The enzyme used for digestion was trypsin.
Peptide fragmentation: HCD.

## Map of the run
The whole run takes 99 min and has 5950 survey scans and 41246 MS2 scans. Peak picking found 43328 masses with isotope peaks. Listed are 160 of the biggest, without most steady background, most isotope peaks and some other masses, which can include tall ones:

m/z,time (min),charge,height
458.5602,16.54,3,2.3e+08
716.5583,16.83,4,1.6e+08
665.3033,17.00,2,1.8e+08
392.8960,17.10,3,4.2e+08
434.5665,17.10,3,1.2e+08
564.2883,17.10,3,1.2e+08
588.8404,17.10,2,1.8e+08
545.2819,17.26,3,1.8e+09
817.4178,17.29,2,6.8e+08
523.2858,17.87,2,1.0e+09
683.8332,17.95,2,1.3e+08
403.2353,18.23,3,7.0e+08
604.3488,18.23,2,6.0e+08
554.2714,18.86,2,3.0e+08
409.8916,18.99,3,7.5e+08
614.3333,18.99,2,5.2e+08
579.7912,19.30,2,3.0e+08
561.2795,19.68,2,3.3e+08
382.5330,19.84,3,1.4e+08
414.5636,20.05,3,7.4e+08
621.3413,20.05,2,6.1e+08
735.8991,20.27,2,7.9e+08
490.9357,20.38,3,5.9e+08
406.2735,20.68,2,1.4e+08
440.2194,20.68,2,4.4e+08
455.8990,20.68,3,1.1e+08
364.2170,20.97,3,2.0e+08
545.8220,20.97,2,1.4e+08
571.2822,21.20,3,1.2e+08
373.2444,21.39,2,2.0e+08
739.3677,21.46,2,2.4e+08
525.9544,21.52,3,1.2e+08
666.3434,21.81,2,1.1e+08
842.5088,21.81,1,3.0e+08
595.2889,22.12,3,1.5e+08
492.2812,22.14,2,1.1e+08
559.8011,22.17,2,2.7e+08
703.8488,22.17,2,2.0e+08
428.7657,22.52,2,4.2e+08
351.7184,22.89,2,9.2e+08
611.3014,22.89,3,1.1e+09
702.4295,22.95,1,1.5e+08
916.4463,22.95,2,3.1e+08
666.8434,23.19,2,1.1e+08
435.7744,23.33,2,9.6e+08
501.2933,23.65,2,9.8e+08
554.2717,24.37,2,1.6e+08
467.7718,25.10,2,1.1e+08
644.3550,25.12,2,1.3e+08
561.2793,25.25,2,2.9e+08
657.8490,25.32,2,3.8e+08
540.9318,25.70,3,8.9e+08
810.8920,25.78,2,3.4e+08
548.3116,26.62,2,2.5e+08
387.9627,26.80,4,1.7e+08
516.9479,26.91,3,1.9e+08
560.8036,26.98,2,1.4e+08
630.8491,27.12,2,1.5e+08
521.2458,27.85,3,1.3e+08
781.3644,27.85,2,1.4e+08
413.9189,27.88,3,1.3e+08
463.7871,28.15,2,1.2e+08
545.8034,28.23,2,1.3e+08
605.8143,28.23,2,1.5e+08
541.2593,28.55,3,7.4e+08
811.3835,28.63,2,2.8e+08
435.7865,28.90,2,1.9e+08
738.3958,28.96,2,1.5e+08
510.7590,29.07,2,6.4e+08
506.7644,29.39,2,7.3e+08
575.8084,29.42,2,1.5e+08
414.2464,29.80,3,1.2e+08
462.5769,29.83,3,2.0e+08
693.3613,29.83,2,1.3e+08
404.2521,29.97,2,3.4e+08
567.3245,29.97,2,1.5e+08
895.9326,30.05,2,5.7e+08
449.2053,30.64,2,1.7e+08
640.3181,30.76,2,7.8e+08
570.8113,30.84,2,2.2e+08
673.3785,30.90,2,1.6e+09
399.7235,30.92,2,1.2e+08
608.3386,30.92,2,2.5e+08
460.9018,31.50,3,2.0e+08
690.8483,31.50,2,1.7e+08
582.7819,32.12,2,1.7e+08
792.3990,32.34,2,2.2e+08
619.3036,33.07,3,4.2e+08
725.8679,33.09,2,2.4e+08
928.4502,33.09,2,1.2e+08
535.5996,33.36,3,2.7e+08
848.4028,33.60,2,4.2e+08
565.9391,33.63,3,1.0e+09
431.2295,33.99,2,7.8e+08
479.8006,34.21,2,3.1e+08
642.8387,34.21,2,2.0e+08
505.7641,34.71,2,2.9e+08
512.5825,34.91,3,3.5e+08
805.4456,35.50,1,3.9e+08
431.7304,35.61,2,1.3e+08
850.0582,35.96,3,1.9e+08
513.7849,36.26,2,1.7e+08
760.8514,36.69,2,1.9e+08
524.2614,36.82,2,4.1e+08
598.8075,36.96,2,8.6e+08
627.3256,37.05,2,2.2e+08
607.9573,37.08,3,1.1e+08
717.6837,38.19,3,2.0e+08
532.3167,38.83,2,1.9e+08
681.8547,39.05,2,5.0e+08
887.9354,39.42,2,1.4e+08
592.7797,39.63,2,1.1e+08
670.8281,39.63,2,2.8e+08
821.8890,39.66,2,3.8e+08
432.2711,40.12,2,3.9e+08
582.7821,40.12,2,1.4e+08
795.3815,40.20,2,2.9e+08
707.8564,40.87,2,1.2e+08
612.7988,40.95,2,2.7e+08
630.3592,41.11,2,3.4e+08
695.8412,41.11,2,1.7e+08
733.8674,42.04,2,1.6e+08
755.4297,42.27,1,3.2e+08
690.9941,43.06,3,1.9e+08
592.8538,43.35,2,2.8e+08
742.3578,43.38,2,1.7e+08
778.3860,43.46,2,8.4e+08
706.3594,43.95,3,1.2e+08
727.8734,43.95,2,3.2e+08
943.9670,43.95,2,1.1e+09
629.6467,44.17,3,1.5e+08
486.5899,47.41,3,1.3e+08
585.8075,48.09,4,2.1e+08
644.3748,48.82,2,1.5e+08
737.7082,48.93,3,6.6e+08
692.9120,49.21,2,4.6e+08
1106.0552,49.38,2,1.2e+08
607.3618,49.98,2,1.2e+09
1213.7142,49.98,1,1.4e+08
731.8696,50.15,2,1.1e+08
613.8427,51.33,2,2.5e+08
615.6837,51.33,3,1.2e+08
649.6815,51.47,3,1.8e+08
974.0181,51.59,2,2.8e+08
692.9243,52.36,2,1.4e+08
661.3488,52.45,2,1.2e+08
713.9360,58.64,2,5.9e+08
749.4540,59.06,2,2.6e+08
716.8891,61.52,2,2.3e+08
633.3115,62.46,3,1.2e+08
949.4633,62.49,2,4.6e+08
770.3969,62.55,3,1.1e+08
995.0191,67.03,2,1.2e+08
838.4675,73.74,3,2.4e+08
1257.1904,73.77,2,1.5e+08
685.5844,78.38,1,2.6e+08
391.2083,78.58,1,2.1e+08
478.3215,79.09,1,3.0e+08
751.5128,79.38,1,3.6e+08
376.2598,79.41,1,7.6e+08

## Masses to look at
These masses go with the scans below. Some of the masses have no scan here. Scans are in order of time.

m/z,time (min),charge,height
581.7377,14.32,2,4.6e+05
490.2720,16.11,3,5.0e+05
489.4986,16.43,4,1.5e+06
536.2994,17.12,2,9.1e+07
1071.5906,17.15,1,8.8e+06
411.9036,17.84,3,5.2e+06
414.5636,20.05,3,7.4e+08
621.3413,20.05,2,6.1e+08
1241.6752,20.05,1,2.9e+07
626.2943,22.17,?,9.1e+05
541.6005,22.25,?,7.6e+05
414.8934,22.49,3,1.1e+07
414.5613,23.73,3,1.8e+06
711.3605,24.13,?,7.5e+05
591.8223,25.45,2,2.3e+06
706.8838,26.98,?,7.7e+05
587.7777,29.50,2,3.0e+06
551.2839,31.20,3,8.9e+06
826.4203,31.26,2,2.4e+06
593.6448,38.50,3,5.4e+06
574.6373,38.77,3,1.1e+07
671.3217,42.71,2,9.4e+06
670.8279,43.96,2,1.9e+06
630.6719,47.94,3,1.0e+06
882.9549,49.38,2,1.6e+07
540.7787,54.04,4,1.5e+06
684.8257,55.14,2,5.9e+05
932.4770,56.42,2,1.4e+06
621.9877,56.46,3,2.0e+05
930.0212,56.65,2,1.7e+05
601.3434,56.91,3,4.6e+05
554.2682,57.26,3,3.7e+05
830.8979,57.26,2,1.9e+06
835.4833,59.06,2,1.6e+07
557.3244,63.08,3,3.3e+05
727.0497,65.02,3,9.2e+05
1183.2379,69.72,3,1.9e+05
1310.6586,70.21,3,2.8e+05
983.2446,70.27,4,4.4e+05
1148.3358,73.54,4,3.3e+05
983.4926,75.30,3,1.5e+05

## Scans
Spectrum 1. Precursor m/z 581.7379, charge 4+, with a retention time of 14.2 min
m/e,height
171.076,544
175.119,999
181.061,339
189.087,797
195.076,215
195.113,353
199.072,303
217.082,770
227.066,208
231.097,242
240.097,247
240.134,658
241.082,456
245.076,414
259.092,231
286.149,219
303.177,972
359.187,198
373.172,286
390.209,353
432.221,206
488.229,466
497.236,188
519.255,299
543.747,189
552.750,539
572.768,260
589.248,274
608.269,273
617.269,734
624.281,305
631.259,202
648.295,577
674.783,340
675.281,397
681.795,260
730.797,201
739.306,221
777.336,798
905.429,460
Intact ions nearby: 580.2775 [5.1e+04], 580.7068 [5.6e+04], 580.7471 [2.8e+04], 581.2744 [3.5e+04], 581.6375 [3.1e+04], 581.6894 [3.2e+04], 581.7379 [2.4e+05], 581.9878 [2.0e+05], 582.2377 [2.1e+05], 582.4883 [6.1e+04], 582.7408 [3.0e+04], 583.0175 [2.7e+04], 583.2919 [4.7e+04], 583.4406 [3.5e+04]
Suggested sequence: SEKEDE(me)DEDEEEEEREQR
Estimated confidence: 50%
Next best: SEKEDED(me)EDEEEEEREQR 30%
Too few site-determining ions to place the modification firmly.
Peak assignments (first sequence): {"y1": 175.119, "y2": 303.177, "y3": 432.221, "y5^2+": 359.187, "y7^2+": 488.229, "y8^2+": 552.750, "y9^2+": 617.269, "y10^2+": 674.783, "y11^2+": 739.306, "b2": 217.082, "b5": 589.248, "y2-17": 286.149, "y8-18^2+": 543.747, "y9-18^2+": 608.269, "y11-17^2+": 730.797, "b2-18": 199.072, "a2": 189.087, "ED-18 internal": 227.066, "DE(me)-28 internal": 231.097, "DE(me)-18 internal": 241.082, "ED internal": 245.076, "DE(me) internal": 259.092, "KED internal": 373.172, "y10^2+ isotope": 675.281}

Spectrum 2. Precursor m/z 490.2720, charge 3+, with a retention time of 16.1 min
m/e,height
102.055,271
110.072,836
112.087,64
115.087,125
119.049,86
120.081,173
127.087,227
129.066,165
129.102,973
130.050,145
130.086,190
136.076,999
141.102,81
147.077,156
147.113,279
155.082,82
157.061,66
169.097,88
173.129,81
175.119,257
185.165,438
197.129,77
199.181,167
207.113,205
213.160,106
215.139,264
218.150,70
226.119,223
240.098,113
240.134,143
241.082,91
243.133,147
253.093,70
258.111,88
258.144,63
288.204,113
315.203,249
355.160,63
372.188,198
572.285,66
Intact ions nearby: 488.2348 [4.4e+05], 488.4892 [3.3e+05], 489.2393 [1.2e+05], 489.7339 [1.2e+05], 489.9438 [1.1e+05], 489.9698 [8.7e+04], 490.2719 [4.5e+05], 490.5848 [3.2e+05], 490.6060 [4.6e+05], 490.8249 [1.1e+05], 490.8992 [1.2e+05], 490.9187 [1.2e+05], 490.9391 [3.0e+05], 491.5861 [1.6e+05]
Suggested sequence: VLLEEQEKKPQQ
Estimated confidence: 80%
Next best: none
Peak assignments: {"y1": 147.077, "y3": 372.188, "y9^2+": 572.285, "b2": 213.160, "y1-18": 129.066, "y1-17": 130.050, "y2-17": 258.111, "y3-17": 355.160, "a2": 185.165, "imm E": 102.055}

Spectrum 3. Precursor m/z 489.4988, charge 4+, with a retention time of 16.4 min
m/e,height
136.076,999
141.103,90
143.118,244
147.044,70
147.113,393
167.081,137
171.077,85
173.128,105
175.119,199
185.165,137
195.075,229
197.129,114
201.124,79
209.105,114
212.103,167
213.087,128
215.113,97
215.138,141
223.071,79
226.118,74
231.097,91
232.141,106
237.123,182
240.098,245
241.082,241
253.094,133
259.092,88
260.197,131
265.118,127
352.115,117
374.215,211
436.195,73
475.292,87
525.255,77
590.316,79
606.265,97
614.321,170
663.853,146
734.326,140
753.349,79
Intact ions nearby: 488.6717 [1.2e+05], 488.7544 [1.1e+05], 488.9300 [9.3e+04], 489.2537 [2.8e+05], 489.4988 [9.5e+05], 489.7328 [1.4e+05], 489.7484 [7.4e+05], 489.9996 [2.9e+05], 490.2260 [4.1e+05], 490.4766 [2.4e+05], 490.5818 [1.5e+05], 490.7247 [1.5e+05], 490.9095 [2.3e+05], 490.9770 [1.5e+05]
Suggested sequence: EQEEIVTKE(me)QHDQSLK
Estimated confidence: 25%
Next best: EQEEIVTK(me)EQHDQSLK 15%
Too few site-determining ions to place the modification firmly.
Peak assignments (first sequence): {"y1": 147.113, "y2": 260.197, "y4": 475.292, "y5": 590.316, "y10^2+": 614.321, "y11^2+": 663.853, "b2-18": 240.098, "b2-17": 241.082}

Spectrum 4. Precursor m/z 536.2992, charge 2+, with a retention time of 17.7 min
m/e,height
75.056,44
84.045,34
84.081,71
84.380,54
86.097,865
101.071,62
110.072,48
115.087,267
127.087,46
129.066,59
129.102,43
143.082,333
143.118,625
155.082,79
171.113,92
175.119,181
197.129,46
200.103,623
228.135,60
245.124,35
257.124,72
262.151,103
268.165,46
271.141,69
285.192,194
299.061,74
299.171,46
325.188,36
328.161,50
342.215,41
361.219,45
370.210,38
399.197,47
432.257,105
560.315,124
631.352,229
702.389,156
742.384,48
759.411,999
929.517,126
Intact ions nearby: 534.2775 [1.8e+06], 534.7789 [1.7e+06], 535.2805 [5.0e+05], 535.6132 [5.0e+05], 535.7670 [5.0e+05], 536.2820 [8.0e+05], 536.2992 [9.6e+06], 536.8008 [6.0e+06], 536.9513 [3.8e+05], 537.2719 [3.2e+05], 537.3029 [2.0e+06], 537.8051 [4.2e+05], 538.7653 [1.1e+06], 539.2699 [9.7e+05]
Suggested sequence: AAGIGAAQAVSR
Estimated confidence: 99%
Next best: none
Peak assignments: {"y1": 175.119, "y2": 262.151, "y3": 361.219, "y4": 432.257, "y5": 560.315, "y6": 631.352, "y7": 702.389, "y8": 759.411, "y10": 929.517, "b2": 143.082, "b3": 200.103, "b5": 370.210, "y2-17": 245.124, "y8-17": 742.384, "a2": 115.087, "a5": 342.215, "AG internal": 129.066, "GI-28 internal": 143.118, "GI internal": 171.113, "GIG internal": 228.135, "AAQ internal": 271.141, "QAV internal": 299.171, "GAAQ internal": 328.161, "imm Q-17": 84.045, "imm L/I": 86.097, "imm Q": 101.071}

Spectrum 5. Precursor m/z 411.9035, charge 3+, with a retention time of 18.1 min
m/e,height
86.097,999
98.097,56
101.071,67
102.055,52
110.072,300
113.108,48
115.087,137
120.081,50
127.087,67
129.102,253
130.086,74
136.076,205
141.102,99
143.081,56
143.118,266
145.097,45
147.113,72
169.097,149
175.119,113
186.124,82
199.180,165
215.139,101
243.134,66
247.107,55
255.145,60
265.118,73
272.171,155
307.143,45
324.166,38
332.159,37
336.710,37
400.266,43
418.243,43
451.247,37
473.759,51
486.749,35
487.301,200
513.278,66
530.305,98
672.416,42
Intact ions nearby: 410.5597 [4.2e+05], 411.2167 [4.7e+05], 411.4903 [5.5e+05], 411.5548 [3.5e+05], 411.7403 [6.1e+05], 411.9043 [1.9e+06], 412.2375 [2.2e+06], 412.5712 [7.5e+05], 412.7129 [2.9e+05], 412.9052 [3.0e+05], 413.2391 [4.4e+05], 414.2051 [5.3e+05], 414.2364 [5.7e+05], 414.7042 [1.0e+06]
Suggested sequence: not identified

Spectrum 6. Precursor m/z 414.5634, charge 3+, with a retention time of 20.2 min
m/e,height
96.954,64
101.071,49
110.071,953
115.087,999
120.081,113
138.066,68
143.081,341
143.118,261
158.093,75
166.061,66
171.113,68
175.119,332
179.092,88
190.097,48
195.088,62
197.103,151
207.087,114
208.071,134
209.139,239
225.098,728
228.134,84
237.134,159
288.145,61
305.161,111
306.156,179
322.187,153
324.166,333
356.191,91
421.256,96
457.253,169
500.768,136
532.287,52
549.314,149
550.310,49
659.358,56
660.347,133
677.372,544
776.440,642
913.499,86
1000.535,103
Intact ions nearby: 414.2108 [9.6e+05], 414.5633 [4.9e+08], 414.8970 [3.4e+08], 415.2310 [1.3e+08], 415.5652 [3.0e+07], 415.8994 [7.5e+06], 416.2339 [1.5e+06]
Suggested sequence: AAVSHVQQVFR
Estimated confidence: 99%
Next best: none
Peak assignments: {"y1": 175.119, "y2": 322.187, "y3": 421.256, "y4": 549.314, "y5": 677.372, "y6": 776.440, "y7": 913.499, "y7^2+": 457.253, "y8": 1000.535, "y8^2+": 500.768, "b2": 143.081, "y1-17": 158.093, "y2-17": 305.161, "y4-17": 532.287, "y5-17": 660.347, "a2": 115.087, "AV-28 internal": 143.118, "AV internal": 171.113, "SH-28 internal": 197.103, "SH-18 internal": 207.087, "HV-28 internal": 209.139, "SH internal": 225.098, "VQ internal": 228.134, "HV internal": 237.134, "VSH-18 internal": 306.156, "VSH internal": 324.166, "VQQ internal": 356.191, "imm Q": 101.071, "imm H": 110.071, "imm F": 120.081}

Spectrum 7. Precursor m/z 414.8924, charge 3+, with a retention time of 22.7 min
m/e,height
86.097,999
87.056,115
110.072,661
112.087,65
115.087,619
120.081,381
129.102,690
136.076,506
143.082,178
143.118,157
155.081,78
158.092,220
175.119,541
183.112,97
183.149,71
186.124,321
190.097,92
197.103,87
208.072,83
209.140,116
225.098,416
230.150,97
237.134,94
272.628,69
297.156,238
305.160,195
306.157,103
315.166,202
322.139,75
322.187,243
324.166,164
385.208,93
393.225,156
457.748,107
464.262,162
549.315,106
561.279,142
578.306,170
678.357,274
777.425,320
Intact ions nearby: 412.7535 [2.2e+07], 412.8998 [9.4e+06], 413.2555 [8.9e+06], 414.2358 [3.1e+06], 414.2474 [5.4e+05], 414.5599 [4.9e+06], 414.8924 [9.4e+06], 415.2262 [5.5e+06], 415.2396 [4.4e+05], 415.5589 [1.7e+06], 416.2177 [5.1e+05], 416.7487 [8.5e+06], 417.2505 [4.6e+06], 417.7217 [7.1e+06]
Relative to scan 6, the neutral mass is about 0.99 Da heavier. The peaks in common include that scan's b2, y1, y2 and y4. Shifted by that mass, divided by the ion's charge: that scan's y5 to 678.357, y6 to 777.425, y7^2+ to 457.748.
Suggested sequence: AAVSHVQ(deam)QVFR
Estimated confidence: 95%
Next best: none
Peak assignments: {"y1": 175.119, "y2": 322.187, "y4": 549.315, "y5": 678.357, "y6": 777.425, "y7^2+": 457.748, "b2": 143.082, "y1-17": 158.092, "y2-17": 305.160, "a2": 115.087, "SH-28 internal": 197.103, "HV-28 internal": 209.140, "SH internal": 225.098, "HV internal": 237.134, "VSH-18 internal": 306.157, "VSH internal": 324.166, "imm H": 110.072, "imm R-17": 112.087, "imm F": 120.081}

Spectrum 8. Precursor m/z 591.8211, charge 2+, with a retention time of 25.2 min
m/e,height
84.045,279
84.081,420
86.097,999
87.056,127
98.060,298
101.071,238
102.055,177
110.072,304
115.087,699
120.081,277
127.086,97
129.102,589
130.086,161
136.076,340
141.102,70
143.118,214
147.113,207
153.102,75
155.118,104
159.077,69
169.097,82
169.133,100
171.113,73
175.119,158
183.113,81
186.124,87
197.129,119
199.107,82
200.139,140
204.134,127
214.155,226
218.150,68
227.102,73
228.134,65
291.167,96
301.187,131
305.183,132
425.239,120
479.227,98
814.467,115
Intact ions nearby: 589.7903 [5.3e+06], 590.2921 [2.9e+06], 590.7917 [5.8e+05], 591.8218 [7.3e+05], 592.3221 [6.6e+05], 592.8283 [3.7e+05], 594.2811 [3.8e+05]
Suggested sequence: AAPEPVLDVSGK
Estimated confidence: 75%
Next best: none
Peak assignments: {"y1": 147.113, "y2": 204.134, "y3": 291.167, "y8": 814.467, "y1-18": 129.102, "y1-17": 130.086, "y2-18": 186.124, "a2": 115.087, "PVLD internal": 425.239, "imm E-18": 84.045, "imm K-17": 84.081, "imm L/I": 86.097, "imm E": 102.055}

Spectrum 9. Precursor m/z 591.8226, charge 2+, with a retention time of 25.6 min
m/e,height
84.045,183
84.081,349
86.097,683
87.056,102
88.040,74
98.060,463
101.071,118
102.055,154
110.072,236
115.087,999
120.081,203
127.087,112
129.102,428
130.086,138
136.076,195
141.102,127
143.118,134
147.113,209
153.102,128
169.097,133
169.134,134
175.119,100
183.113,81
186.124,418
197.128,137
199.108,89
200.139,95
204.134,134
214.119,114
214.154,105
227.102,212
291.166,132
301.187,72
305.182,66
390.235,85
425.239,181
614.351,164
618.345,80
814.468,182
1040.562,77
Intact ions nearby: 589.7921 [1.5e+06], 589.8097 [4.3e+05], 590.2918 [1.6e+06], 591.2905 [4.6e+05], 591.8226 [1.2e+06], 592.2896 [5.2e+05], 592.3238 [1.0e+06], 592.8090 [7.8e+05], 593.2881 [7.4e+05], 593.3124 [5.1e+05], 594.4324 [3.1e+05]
Suggested sequence: AAPEPVLDVSGK
Estimated confidence: 99%
Next best: none
Peak assignments: {"y1": 147.113, "y2": 204.134, "y3": 291.166, "y4": 390.235, "y6": 618.345, "y8": 814.468, "y10": 1040.562, "y1-18": 129.102, "y1-17": 130.086, "y2-18": 186.124, "a2": 115.087, "PVLD internal": 425.239, "imm E-18": 84.045, "imm K-17": 84.081, "imm L/I": 86.097, "imm D": 88.040, "imm E": 102.055}

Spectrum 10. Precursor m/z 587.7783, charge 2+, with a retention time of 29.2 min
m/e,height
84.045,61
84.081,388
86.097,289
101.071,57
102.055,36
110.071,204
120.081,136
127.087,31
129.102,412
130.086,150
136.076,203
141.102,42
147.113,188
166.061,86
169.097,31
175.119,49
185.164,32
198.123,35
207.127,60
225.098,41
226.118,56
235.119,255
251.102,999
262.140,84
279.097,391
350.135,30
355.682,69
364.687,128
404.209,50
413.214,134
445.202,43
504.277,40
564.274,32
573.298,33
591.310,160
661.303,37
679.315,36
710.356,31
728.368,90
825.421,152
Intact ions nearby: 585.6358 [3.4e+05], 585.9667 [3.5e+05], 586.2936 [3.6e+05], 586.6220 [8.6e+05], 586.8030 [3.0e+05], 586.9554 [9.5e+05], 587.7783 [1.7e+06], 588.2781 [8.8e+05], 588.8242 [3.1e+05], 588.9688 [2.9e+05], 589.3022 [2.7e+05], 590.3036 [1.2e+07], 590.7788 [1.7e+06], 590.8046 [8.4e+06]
Suggested sequence: DYAPHSNKDK
Estimated confidence: 99%
Next best: none
Peak assignments: {"y1": 147.113, "y2": 262.140, "y4": 504.277, "y5": 591.310, "y6": 728.368, "y6^2+": 364.687, "y7": 825.421, "y7^2+": 413.214, "b2": 279.097, "b3": 350.135, "y1-18": 129.102, "y1-17": 130.086, "y5-18": 573.298, "y6-18": 710.356, "y6-18^2+": 355.682, "y7-18^2+": 404.209, "a2": 251.102, "AP-28 internal": 141.102, "AP internal": 169.097, "HS internal": 225.098, "PH internal": 235.119, "SNKD internal": 445.202, "PHSNKD internal": 679.315, "imm K-17": 84.081, "imm H": 110.071, "imm Y": 136.076}

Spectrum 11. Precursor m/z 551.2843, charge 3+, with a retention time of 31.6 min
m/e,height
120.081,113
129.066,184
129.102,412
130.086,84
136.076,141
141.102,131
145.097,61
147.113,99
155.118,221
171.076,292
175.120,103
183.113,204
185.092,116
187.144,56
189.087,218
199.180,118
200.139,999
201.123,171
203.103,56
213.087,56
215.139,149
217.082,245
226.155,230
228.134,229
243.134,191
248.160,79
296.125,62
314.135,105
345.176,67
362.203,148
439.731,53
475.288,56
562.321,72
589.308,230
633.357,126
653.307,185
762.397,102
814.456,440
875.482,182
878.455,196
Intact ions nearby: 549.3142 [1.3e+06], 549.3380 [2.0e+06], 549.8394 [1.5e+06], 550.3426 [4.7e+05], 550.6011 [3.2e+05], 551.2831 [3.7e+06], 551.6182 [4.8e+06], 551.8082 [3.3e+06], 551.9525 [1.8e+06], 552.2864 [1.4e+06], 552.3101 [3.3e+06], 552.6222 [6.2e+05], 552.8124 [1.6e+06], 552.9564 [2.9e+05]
Suggested sequence: TDLETTLPKPYM(ox)AR
Estimated confidence: 90%
Next best: none
Peak assignments: {"y1": 175.120, "y5": 653.307, "y7": 878.455, "y7^2+": 439.731, "b2": 217.082, "y5-64": 589.308, "y7-64": 814.456, "a2": 189.087, "imm Y": 136.076}
Probably co-isolated: NILEASLNTK [z=2] - y1 147.113, b2 228.134, y2 248.160, y3 362.203, y4 475.288, y5 562.321, y6 633.357, y7 762.397, y8 875.482

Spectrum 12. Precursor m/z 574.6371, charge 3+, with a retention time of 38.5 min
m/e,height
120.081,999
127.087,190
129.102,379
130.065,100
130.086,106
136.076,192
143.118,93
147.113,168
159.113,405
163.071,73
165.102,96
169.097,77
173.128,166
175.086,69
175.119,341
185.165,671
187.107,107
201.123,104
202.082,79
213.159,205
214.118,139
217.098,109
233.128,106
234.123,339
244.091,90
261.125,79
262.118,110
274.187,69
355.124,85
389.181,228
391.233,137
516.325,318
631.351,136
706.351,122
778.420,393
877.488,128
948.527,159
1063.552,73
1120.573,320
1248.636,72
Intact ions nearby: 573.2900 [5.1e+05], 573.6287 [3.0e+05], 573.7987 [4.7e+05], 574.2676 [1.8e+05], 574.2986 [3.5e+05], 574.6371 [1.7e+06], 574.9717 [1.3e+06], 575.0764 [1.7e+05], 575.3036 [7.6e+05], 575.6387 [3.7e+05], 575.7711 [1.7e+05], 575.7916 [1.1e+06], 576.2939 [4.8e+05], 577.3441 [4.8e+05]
Suggested sequence: IVNFQGDAVFDNKVR
Estimated confidence: 99%
Next best: none
Peak assignments: {"y1": 175.119, "y2": 274.187, "y4": 516.325, "y5": 631.351, "y6": 778.420, "y7": 877.488, "y8": 948.527, "y9": 1063.552, "y10": 1120.573, "y11": 1248.636, "b2": 213.159, "a2": 185.165, "VN internal": 214.118, "NF-28 internal": 234.123, "GDA internal": 244.091, "NF internal": 262.118, "imm F": 120.081}

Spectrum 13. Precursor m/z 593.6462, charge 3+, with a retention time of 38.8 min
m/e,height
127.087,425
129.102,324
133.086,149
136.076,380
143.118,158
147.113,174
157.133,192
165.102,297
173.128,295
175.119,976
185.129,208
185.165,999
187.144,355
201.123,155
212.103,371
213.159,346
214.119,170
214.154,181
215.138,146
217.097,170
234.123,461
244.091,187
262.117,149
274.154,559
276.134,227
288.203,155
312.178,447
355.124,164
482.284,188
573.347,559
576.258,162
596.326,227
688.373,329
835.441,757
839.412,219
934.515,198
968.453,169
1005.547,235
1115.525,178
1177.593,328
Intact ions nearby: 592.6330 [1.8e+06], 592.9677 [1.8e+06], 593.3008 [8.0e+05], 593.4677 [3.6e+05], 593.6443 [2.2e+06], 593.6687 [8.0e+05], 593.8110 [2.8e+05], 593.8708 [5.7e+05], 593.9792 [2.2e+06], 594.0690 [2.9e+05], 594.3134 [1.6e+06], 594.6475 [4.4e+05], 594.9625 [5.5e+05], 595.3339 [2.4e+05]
Against scan 12, this peptide measures about 57.03 Da heavier. The peaks in common include that scan's b2 and y1. Shifted by that mass: that scan's y4 to 573.347, y5 to 688.373, y6 to 835.441, y7 to 934.515, y8 to 1005.547.
Suggested sequence: IVNFQGDAVFDNK(cam)VR
Estimated confidence: 70%
Next best: none
Peak assignments: {"y1": 175.119, "y4": 573.347, "y5": 688.373, "y6": 835.441, "y7": 934.515, "y8": 1005.547, "y10": 1177.593, "b2": 213.159, "a2": 185.165, "GDA internal": 244.091}

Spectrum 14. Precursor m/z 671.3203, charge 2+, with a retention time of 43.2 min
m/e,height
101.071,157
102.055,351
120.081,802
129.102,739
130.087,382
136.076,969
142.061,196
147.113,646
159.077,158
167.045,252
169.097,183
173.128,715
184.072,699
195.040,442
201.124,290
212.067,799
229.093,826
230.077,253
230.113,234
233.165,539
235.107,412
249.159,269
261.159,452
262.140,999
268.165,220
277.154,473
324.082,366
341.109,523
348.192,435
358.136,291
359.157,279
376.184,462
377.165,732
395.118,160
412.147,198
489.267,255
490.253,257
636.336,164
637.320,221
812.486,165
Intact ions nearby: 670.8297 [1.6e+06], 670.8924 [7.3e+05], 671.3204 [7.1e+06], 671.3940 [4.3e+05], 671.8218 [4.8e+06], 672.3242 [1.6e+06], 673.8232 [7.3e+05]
Suggested sequence: NNEAYLFIN(deam)DK
Estimated confidence: 85%
Next best: none
Peak assignments: {"y1": 147.113, "y2": 262.140, "y3": 377.165, "y4": 490.253, "y5": 637.320, "b2": 229.093, "b3": 358.136, "y1-18": 129.102, "y1-17": 130.087, "y3-18": 359.157, "b2-17": 212.067, "b3-17": 341.109, "b4-17": 412.147, "LF-28 internal": 233.165, "AY internal": 235.107, "YL-28 internal": 249.159, "LF internal": 261.159, "YL internal": 277.154, "AYL internal": 348.192, "FIN(deam) internal": 376.184, "LFIN(deam) internal": 489.267, "imm E": 102.055, "imm F": 120.081, "imm Y": 136.076}

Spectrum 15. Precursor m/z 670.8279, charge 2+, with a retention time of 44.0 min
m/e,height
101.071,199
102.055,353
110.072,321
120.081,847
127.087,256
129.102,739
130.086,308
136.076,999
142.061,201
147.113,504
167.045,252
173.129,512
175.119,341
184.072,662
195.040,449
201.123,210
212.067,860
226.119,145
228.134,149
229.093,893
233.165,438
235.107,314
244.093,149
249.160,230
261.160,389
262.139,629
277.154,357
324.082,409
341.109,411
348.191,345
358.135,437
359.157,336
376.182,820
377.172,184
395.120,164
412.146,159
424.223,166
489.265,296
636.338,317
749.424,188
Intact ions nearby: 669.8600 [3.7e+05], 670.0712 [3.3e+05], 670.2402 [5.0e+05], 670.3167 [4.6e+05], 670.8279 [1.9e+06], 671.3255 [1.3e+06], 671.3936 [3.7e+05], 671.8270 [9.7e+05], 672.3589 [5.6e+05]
Relative to scan 14, this peptide measures about 0.98 Da lighter. Shared peaks include scan 14's b2, b3, y1 and y2. Shifted by that mass: scan 14's y3 to 376.182, y4 to 489.265, y5 to 636.338.
Suggested sequence: NNEAYLFINDK
Estimated confidence: 99%
Next best: none
Peak assignments: {"y1": 147.113, "y2": 262.139, "y3": 376.182, "y4": 489.265, "y5": 636.338, "y6": 749.424, "b2": 229.093, "b3": 358.135, "y1-18": 129.102, "y1-17": 130.086, "y3-17": 359.157, "b2-17": 212.067, "b3-17": 341.109, "b4-17": 412.146, "IN internal": 228.134, "LF-28 internal": 233.165, "AY internal": 235.107, "NE internal": 244.093, "YL-28 internal": 249.160, "LF internal": 261.160, "YL internal": 277.154, "AYL internal": 348.191, "YLF internal": 424.223, "imm E": 102.055, "imm F": 120.081, "imm Y": 136.076}

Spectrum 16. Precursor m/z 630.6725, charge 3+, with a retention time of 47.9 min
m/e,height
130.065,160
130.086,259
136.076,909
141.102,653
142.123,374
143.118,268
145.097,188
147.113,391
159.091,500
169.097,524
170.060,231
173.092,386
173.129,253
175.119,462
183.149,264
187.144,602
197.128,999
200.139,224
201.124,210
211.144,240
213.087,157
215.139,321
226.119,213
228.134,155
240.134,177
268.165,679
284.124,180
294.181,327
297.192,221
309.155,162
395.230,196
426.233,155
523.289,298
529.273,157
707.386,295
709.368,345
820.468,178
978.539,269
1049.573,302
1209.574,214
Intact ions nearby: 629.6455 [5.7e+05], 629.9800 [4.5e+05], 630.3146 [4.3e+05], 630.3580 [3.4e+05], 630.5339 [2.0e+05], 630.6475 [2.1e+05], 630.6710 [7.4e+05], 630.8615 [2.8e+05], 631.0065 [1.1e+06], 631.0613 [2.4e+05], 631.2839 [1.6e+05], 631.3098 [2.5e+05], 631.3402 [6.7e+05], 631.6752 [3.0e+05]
Suggested sequence: ITAVPAKEEEIWGATFK
Estimated confidence: 90%
Next best: none
Peak assignments: {"y1": 147.113, "y2": 294.181, "y3": 395.230, "y5": 523.289, "y6": 709.368, "y10": 1209.574, "b2": 215.139, "y1-17": 130.086, "b2-18": 197.128, "b3-18": 268.165, "a2": 187.144, "PAK internal": 297.192, "PAKE internal": 426.233, "imm W": 159.091}

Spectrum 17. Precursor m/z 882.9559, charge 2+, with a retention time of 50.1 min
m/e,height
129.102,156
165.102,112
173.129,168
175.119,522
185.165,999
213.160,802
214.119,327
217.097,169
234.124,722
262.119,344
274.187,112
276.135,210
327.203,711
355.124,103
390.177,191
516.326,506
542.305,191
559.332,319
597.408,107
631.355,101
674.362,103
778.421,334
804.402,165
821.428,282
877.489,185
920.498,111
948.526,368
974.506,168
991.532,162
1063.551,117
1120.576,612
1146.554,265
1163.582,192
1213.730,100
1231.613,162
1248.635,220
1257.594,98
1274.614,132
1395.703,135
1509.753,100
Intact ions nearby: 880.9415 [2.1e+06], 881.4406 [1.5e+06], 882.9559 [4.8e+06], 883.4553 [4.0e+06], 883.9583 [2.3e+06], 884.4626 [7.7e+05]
Suggested sequence: none found

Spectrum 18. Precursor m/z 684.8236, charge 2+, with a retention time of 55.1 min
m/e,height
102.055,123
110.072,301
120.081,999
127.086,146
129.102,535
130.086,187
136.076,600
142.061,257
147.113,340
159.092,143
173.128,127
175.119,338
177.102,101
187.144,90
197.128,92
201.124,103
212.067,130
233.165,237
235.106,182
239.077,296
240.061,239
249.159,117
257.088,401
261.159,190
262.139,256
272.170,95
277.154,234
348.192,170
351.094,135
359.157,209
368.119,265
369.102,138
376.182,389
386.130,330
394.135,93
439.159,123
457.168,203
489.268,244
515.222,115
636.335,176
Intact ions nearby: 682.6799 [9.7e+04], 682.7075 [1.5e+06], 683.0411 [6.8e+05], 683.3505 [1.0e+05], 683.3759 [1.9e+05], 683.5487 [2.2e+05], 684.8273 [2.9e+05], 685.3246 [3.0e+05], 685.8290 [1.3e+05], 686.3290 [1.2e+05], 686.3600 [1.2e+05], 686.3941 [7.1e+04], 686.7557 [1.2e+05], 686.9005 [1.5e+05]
Against scan 15, this peptide measures about 27.99 Da heavier. The peaks in common include scan 15's y1, y2, y3, y4 and y5. Moved by the same mass: scan 15's b2 to 257.088, b3 to 386.130.
Suggested sequence: (fo)-NNEAYLFINDK
Estimated confidence: 80%
Next best: none
Peak assignments: {"y1": 147.113, "y2": 262.139, "y3": 376.182, "y4": 489.268, "y5": 636.335, "b2": 257.088, "b3": 386.130, "b4": 457.168, "y1-18": 129.102, "y1-17": 130.086, "y3-17": 359.157, "b2-18": 239.077, "b2-17": 240.061, "b3-18": 368.119, "b3-17": 369.102, "b4-18": 439.159, "LF-28 internal": 233.165, "AY internal": 235.106, "YL-28 internal": 249.159, "LF internal": 261.159, "YL internal": 277.154, "AYL internal": 348.192, "imm E": 102.055, "imm F": 120.081, "imm Y": 136.076}

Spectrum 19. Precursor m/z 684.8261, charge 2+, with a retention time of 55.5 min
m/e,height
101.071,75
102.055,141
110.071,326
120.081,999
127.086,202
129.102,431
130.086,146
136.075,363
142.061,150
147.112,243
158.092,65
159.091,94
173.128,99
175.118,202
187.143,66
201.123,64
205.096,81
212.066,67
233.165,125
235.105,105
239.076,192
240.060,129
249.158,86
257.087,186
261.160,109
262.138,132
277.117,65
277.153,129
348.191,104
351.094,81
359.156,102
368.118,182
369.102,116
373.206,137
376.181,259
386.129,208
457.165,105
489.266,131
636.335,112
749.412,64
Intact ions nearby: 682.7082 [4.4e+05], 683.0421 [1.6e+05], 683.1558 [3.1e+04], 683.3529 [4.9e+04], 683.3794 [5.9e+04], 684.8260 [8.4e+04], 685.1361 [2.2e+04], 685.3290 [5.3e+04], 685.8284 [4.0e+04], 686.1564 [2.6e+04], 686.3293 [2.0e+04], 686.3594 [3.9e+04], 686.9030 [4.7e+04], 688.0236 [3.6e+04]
Compared with scan 15, this peptide measures about 28.00 Da heavier. Shared peaks include that scan's y1, y2, y3, y4, y5 and y6. Moved by the same mass: that scan's b2 to 257.087, b3 to 386.129.
Suggested sequence: (fo)-NNEAYLFINDK
Estimated confidence: 80%
Next best: none
Peak assignments: {"y1": 147.112, "y2": 262.138, "y3": 376.181, "y4": 489.266, "y5": 636.335, "y6": 749.412, "b2": 257.087, "b3": 386.129, "b4": 457.165, "y1-18": 129.102, "y1-17": 130.086, "y3-17": 359.156, "b2-18": 239.076, "b2-17": 240.060, "b3-18": 368.118, "b3-17": 369.102, "LF-28 internal": 233.165, "AY internal": 235.105, "YL-28 internal": 249.158, "LF internal": 261.160, "YL internal": 277.153, "AYL internal": 348.191, "imm E": 102.055, "imm F": 120.081, "imm Y": 136.075}

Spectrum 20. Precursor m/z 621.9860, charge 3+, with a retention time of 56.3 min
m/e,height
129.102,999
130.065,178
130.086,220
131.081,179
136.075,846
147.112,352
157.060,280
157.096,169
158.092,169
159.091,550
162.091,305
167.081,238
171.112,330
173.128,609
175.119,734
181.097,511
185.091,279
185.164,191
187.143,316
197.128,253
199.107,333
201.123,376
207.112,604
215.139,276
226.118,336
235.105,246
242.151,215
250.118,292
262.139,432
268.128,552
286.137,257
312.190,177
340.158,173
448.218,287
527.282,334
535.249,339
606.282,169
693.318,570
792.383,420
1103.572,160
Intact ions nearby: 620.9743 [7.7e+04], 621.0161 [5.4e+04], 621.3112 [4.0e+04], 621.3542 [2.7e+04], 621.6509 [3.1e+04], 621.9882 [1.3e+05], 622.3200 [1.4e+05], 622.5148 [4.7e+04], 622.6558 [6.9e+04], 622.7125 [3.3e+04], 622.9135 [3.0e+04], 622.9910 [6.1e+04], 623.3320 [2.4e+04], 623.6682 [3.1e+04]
Suggested sequence: FSPSTLQPTIVSASWDK
Estimated confidence: 99%
Next best: none
Peak assignments: {"y1": 147.112, "y2": 262.139, "y3": 448.218, "y4": 535.249, "y4^2+": 268.128, "y5": 606.282, "y6": 693.318, "y7": 792.383, "y10": 1103.572, "b2": 235.105, "y1-18": 129.102, "y1-17": 130.086, "a2": 207.112, "PST internal": 286.137, "PTI internal": 312.190, "PSTLQ internal": 527.282, "imm W": 159.091}

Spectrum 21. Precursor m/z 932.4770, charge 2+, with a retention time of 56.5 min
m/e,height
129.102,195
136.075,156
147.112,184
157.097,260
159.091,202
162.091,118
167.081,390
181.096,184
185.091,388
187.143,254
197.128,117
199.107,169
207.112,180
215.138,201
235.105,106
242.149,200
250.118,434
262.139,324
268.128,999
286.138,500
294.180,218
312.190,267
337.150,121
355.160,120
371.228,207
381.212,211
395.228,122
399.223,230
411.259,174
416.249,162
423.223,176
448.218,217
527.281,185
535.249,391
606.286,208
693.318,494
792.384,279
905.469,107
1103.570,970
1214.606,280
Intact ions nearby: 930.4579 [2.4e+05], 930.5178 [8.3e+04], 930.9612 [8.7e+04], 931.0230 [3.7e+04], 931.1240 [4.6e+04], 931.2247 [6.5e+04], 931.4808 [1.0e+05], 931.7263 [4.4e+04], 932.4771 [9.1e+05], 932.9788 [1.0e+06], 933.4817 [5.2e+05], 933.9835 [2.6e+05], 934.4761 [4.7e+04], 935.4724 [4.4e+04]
Same neutral mass as scan 20, in a different charge state and at about the same time. The peaks in common include scan 20's y1, y2, y3, y4, y5, y6, y7 and y10.
Suggested sequence: FSPSTLQPTIVSASWDK
Estimated confidence: 99%
Next best: none
Peak assignments: {"y1": 147.112, "y2": 262.139, "y3": 448.218, "y4": 535.249, "y5": 606.286, "y6": 693.318, "y7": 792.384, "y8": 905.469, "y10": 1103.570, "b2": 235.105, "y1-18": 129.102, "y11-17": 1214.606, "a2": 207.112, "PST-18 internal": 268.128, "PST internal": 286.138, "PTI-18 internal": 294.180, "PTI internal": 312.190, "IVSA internal": 371.228, "PSTL internal": 399.223, "PTIV internal": 411.259, "PSTLQ internal": 527.281, "imm W": 159.091}

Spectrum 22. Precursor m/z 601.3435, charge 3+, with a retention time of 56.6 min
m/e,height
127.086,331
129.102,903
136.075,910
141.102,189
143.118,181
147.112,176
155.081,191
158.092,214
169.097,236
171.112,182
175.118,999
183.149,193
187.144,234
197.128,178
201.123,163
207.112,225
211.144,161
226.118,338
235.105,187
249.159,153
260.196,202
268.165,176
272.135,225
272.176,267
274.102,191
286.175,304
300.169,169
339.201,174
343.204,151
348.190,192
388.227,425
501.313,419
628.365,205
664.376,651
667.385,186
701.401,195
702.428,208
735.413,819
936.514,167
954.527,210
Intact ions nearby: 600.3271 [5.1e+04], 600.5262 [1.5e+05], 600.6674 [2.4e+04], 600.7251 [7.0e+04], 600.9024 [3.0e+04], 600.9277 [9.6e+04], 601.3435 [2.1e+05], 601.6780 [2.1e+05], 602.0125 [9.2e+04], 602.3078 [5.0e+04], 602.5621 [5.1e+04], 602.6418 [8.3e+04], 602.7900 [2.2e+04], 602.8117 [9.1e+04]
Suggested sequence: GDTIKLPAGTIAYLVNR
Estimated confidence: 99%
Next best: none
Peak assignments: {"y1": 175.118, "y3": 388.227, "y4": 501.313, "y5": 664.376, "y6": 735.413, "b3": 274.102, "b6": 628.365, "b10": 954.527, "y1-17": 158.092, "y2-17": 272.135, "b10-18": 936.514, "PA-28 internal": 141.102, "PA internal": 169.097, "LP-28 internal": 183.149, "AY-28 internal": 207.112, "LP internal": 211.144, "PAG internal": 226.118, "AY internal": 235.105, "TIA-18 internal": 268.165, "TIA internal": 286.175, "LPAG internal": 339.201, "IAY internal": 348.190, "imm Y": 136.075}

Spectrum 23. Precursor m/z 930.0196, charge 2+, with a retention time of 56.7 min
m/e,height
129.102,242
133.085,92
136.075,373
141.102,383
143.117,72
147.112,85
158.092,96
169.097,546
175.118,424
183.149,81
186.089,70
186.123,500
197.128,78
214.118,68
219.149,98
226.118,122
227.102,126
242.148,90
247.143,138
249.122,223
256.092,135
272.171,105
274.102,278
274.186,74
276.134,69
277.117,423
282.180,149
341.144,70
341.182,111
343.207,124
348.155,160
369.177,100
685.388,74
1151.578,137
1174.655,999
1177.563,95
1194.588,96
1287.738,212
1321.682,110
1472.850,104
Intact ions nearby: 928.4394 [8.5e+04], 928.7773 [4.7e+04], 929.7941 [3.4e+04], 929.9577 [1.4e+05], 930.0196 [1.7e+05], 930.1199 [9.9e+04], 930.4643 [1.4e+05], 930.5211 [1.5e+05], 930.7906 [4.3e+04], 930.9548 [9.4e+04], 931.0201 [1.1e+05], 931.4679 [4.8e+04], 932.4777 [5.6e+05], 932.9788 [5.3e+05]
Suggested sequence: GDTIK(cam)LPAGTIAYLVNR
Estimated confidence: 40%
Next best: none
Peak assignments: {"y1": 175.118, "y11": 1174.655, "y12": 1287.738, "y13": 1472.850, "b3": 274.102, "b6": 685.388, "y1-17": 158.092, "b3-18": 256.092, "b4-18": 369.177, "PAG internal": 226.118, "LPA internal": 282.180, "imm Y": 136.075}

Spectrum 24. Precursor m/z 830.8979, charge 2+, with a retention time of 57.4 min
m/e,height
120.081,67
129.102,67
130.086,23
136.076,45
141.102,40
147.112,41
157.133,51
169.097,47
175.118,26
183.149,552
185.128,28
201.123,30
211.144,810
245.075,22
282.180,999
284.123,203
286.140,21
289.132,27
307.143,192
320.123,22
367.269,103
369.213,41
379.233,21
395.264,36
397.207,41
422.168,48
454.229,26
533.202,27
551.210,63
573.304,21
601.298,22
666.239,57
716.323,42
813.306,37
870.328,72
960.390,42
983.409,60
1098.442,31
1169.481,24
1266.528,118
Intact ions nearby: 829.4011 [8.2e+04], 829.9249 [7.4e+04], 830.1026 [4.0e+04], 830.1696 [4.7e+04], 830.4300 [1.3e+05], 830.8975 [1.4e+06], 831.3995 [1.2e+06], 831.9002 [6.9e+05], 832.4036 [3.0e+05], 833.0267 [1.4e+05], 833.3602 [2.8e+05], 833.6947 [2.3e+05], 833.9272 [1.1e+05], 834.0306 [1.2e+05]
Suggested sequence: PLAIPADLGFDEDC(cam)K
Estimated confidence: 99%
Next best: none
Peak assignments: {"y1": 147.112, "y2": 307.143, "y3": 422.168, "y4": 551.210, "y5": 666.239, "y6": 813.306, "y7": 870.328, "y8": 983.409, "y9": 1098.442, "y10": 1169.481, "y11": 1266.528, "b2": 211.144, "b3": 282.180, "b4": 395.264, "y1-18": 129.102, "y1-17": 130.086, "y2-18": 289.132, "y4-18": 533.202, "a2": 183.149, "a4": 367.269, "PA-28 internal": 141.102, "LA-28 internal": 157.133, "PA internal": 169.097, "LA internal": 185.128, "DE internal": 245.075, "PAD internal": 284.123, "DLG internal": 286.140, "GFD internal": 320.123, "IPAD internal": 397.207, "PADLG internal": 454.229, "PADLGF internal": 601.298, "imm F": 120.081}

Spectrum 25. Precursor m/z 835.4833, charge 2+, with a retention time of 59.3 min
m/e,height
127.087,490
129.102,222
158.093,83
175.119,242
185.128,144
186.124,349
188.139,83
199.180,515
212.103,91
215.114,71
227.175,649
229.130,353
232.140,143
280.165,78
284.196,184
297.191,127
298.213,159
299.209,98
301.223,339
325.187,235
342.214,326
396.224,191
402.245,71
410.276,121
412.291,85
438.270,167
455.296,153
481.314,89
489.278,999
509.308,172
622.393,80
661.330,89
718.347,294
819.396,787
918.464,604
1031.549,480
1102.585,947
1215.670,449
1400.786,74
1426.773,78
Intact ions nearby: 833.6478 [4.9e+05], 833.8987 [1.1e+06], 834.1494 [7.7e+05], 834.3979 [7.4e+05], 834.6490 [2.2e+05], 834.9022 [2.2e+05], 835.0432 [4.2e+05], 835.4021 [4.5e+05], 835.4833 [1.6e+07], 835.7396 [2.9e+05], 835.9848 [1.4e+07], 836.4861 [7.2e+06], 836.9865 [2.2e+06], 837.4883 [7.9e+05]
Suggested sequence: LLGK(carb)IALVTGGDSGIGR
Estimated confidence: 90%
Next best: none
Peak assignments: {"y1": 175.119, "y2": 232.140, "y4": 402.245, "y5": 489.278, "y7": 661.330, "y8": 718.347, "y9": 819.396, "y10": 918.464, "y11": 1031.549, "y12": 1102.585, "y13": 1215.670, "b2": 227.175, "b3": 284.196, "b4": 455.296, "y1-17": 158.093, "y2-17": 215.114, "y15-17": 1426.773, "b4-17": 438.270, "b6-17": 622.393, "a2": 199.180, "IA internal": 185.128, "GK(carb) internal": 229.130, "IAL internal": 298.213, "LGK(carb) internal": 342.214}

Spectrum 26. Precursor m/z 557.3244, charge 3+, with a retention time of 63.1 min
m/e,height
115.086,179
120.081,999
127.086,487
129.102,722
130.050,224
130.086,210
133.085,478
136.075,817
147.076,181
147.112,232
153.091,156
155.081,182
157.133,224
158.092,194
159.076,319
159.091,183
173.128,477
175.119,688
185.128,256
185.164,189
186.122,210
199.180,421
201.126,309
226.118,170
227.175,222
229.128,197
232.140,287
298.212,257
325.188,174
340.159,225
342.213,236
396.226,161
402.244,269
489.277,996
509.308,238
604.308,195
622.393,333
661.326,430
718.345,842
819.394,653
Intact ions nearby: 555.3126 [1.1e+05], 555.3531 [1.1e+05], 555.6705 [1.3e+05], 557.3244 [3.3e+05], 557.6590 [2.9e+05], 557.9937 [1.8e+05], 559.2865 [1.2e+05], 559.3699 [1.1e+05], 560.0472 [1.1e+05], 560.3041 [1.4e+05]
The same neutral mass as scan 25, in a different charge state, but 4 min later. Shared peaks include scan 25's b2, y1, y2, y4, y5, y7, y8 and y9.
Suggested sequence: LLGK(carb)IALVTGGDSGIGR
Estimated confidence: 85%
Next best: none
Peak assignments: {"y1": 175.119, "y2": 232.140, "y4": 402.244, "y5": 489.277, "y6": 604.308, "y7": 661.326, "y8": 718.345, "y9": 819.394, "b2": 227.175, "y1-17": 158.092, "b6-17": 622.393, "a2": 199.180, "IAL internal": 298.212, "LGK(carb) internal": 342.213}

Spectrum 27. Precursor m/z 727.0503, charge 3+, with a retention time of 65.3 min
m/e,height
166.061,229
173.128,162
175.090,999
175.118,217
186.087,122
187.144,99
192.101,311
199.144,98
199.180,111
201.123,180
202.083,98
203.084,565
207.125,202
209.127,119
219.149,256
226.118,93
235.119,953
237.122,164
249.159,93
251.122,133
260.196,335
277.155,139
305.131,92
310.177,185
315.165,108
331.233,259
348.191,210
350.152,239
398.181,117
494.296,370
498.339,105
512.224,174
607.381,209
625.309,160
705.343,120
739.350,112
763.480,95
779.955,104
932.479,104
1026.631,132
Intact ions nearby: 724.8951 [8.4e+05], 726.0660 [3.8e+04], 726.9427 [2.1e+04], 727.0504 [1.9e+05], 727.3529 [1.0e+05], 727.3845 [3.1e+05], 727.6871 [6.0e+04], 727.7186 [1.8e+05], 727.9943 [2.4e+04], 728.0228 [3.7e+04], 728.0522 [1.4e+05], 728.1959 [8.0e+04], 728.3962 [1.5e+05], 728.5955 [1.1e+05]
Suggested sequence: AMFVPHYNLNANSIIYALK
Estimated confidence: 45%
Next best: AMFVPHYNLNANSILYALK 45%
The I/L forms fit the peaks equally well.
Peak assignments (first sequence): {"y2": 260.196, "y3": 331.233, "y4": 494.296, "y5": 607.381, "b2": 203.084, "b3": 350.152, "a2": 175.090, "NSI internal": 315.165, "IYA internal": 348.191, "PHY internal": 398.181, "PHYN internal": 512.224, "PHYNL internal": 625.309, "PHYNLN internal": 739.350}

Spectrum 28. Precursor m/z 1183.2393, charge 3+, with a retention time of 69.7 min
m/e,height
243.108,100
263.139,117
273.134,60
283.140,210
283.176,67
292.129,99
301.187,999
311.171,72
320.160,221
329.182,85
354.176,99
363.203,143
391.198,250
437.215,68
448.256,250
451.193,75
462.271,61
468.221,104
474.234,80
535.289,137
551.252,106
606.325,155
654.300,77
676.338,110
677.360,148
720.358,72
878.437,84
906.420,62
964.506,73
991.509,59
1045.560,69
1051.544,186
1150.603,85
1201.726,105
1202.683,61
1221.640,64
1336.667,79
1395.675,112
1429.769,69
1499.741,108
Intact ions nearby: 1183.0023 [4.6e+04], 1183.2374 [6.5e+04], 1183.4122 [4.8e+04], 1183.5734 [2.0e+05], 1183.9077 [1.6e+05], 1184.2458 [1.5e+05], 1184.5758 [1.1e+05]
Suggested sequence: VYGAVTEKPSESFPNAANWYDAVSSSLAASFPGK
Estimated confidence: 90%
Next best: none
Peak assignments: {"y3": 301.187, "y4": 448.256, "y5": 535.289, "y6": 606.325, "y7": 677.360, "y10": 964.506, "y11": 1051.544, "y12": 1150.603, "y13": 1221.640, "y14": 1336.667, "y15": 1499.741, "b2": 263.139, "b3": 320.160, "b4": 391.198, "b7": 720.358, "b13": 1395.675, "y3-18": 283.176, "a4": 363.203, "PNA internal": 283.140, "YGA internal": 292.129, "GAVT internal": 329.182, "PNAA internal": 354.176, "PNAAN internal": 468.221, "PNAANW internal": 654.300}

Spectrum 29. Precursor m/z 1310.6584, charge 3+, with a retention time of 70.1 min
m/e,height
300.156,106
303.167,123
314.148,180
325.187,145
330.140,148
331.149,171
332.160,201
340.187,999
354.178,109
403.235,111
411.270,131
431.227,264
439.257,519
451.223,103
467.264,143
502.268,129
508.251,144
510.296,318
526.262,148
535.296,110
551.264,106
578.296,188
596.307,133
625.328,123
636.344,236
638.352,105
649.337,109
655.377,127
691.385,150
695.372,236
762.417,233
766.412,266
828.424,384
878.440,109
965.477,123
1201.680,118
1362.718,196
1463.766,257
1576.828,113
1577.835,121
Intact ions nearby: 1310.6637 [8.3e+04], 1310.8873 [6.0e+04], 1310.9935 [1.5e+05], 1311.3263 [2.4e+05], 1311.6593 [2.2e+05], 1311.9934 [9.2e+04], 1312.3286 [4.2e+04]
Suggested sequence: AGQPIEVAPSFVFLASNQC(cam)SSYITGQVLHPNGGTVVNA
Estimated confidence: 90%
Next best: none
Peak assignments: {"y3": 303.167, "y9": 828.424, "y10": 965.477, "y14": 1362.718, "y15": 1463.766, "b4": 354.178, "b5": 467.264, "b6": 596.307, "b7": 695.372, "b8": 766.412, "b6-18": 578.296, "EVA internal": 300.156, "SNQ internal": 330.140, "PSF internal": 332.160, "PIE internal": 340.187, "PIEV internal": 439.257, "SSYI internal": 451.223, "PIEVA internal": 510.296, "PNGGTV internal": 526.262, "PSFVFL internal": 691.385}

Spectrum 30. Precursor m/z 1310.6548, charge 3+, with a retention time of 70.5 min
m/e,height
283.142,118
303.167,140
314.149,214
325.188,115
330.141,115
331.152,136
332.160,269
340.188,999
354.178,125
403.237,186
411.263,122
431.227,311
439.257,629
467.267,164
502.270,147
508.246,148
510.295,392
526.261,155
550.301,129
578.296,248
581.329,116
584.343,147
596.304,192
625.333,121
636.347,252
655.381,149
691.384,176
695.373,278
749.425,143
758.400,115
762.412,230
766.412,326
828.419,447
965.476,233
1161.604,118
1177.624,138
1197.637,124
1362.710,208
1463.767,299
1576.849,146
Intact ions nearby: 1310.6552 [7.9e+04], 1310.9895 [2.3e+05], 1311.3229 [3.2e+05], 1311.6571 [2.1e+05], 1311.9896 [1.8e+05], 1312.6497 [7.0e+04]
The same precursor as scan 29 and at about the same time. The peaks in common include scan 29's b6, b7, b8, y3, y9, y10, y14 and y15.
Suggested sequence: AGQPIEVAPSFVFLASNQC(cam)SSYITGQVLHPNGGTVVNA
Estimated confidence: 90%
Next best: none
Peak assignments: {"y3": 303.167, "y9": 828.419, "y10": 965.476, "y12": 1177.624, "y14": 1362.710, "y15": 1463.767, "y16": 1576.849, "b4": 354.178, "b5": 467.267, "b6": 596.304, "b7": 695.373, "b8": 766.412, "b6-18": 578.296, "GQP internal": 283.142, "PSF-18 internal": 314.149, "SNQ internal": 330.141, "PSF internal": 332.160, "PIE internal": 340.188, "PSFV internal": 431.227, "PIEV internal": 439.257, "PIEVA internal": 510.295, "PNGGTV internal": 526.261, "PSFVFL internal": 691.384}

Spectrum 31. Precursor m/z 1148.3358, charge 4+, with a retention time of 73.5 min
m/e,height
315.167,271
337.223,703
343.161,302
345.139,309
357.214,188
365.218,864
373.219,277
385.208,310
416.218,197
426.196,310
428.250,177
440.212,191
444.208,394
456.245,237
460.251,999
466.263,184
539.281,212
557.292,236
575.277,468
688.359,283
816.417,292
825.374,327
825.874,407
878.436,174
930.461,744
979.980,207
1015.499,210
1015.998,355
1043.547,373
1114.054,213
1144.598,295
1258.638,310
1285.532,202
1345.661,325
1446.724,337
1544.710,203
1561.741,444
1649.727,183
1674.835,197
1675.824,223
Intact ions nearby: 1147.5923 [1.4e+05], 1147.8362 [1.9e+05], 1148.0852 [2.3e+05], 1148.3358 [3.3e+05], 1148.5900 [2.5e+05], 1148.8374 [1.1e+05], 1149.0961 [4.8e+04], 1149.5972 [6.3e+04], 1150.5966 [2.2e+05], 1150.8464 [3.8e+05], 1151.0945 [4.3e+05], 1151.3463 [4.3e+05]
Suggested sequence: GDVIAIPPGIPYWTYNYGDEPLVAISLLDTSNTLNQLDSTPR at M+1
Estimated confidence: 90%
Next best: none
Peak assignments: {"y3": 373.219, "y4": 460.251, "y5": 575.277, "y6": 688.359, "y7": 816.417, "y8": 930.461, "y9": 1043.547, "y10": 1144.598, "y11": 1258.638, "y12": 1345.661, "y13": 1446.724, "y14": 1561.741, "y15": 1674.835, "b4": 385.208, "b5": 456.245, "y14-17": 1544.710, "a4": 357.214, "a5": 428.250, "IPPG internal": 365.218, "QLDS internal": 444.208, "y15 isotope": 1675.824}

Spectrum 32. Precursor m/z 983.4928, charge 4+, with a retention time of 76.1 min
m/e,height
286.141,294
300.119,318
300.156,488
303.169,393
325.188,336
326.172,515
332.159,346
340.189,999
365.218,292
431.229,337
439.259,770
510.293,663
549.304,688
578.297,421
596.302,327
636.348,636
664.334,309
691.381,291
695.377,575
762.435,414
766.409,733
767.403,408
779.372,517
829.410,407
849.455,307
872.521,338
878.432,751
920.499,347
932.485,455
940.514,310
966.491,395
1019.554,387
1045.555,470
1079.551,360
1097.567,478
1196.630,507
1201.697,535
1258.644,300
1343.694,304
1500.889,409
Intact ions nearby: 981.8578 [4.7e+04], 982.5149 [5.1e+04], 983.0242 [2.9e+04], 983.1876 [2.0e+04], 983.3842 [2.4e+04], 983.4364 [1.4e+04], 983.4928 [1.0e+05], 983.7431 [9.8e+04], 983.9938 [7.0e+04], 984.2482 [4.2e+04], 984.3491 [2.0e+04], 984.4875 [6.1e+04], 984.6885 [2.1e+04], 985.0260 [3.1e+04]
Suggested sequence: AGQPIEVAPSFVFLASNQC(cam)SSYITGQVLHPN(deam)GGTVVNA
Estimated confidence: 45%
Next best: none
Peak assignments: {"y3": 303.169, "y9": 829.410, "y11": 1079.551, "b6": 596.302, "b7": 695.377, "b8": 766.409, "b11": 1097.567, "b12": 1196.630, "b13": 1343.694, "y3-17": 286.141, "b6-18": 578.297, "b10-18": 932.485, "EVA internal": 300.156, "PSF internal": 332.159, "PIE internal": 340.189, "PSFV internal": 431.229, "PIEV internal": 439.259, "PIEVA internal": 510.293, "PSFVFL internal": 691.381}

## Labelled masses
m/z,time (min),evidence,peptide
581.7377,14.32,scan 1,SEKEDE(me)DEDEEEEEREQR (uncertain)
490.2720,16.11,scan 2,VLLEEQEKKPQQ (uncertain)
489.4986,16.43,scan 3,EQEEIVTKE(me)QHDQSLK (only a guess)
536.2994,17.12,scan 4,AAGIGAAQAVSR
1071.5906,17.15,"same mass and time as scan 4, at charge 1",AAGIGAAQAVSR
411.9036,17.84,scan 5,unassigned
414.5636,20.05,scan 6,AAVSHVQQVFR
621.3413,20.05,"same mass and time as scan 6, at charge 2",AAVSHVQQVFR
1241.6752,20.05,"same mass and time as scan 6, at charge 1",AAVSHVQQVFR
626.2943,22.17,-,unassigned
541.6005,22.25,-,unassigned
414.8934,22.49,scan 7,AAVSHVQ(deam)QVFR
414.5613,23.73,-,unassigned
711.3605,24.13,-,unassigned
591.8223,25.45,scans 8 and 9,AAPEPVLDVSGK
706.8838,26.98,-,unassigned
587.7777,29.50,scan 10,DYAPHSNKDK
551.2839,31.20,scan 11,TDLETTLPKPYM(ox)AR
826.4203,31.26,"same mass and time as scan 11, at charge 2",TDLETTLPKPYM(ox)AR
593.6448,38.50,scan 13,IVNFQGDAVFDNK(cam)VR (uncertain)
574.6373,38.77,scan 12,IVNFQGDAVFDNKVR
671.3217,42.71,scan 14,NNEAYLFIN(deam)DK
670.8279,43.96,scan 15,NNEAYLFINDK
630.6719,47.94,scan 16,ITAVPAKEEEIWGATFK
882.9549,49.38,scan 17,unassigned
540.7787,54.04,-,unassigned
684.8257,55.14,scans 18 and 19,(fo)-NNEAYLFINDK (uncertain)
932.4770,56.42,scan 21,FSPSTLQPTIVSASWDK
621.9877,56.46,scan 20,FSPSTLQPTIVSASWDK
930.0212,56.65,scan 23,GDTIK(cam)LPAGTIAYLVNR (only a guess)
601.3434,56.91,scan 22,GDTIKLPAGTIAYLVNR
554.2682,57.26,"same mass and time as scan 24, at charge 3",PLAIPADLGFDEDC(cam)K
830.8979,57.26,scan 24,PLAIPADLGFDEDC(cam)K
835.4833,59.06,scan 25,LLGK(carb)IALVTGGDSGIGR
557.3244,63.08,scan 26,LLGK(carb)IALVTGGDSGIGR
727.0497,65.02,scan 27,AMFVPHYNLNANSIIYALK (I or L uncertain)
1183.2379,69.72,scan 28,VYGAVTEKPSESFPNAANWYDAVSSSLAASFPGK
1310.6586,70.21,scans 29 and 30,AGQPIEVAPSFVFLASNQC(cam)SSYITGQVLHPNGGTVVNA
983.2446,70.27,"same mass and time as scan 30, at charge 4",AGQPIEVAPSFVFLASNQC(cam)SSYITGQVLHPNGGTVVNA
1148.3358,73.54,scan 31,GDVIAIPPGIPYWTYNYGDEPLVAISLLDTSNTLNQLDSTPR at M+1
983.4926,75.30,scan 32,AGQPIEVAPSFVFLASNQC(cam)SSYITGQVLHPN(deam)GGTVVNA (only a guess)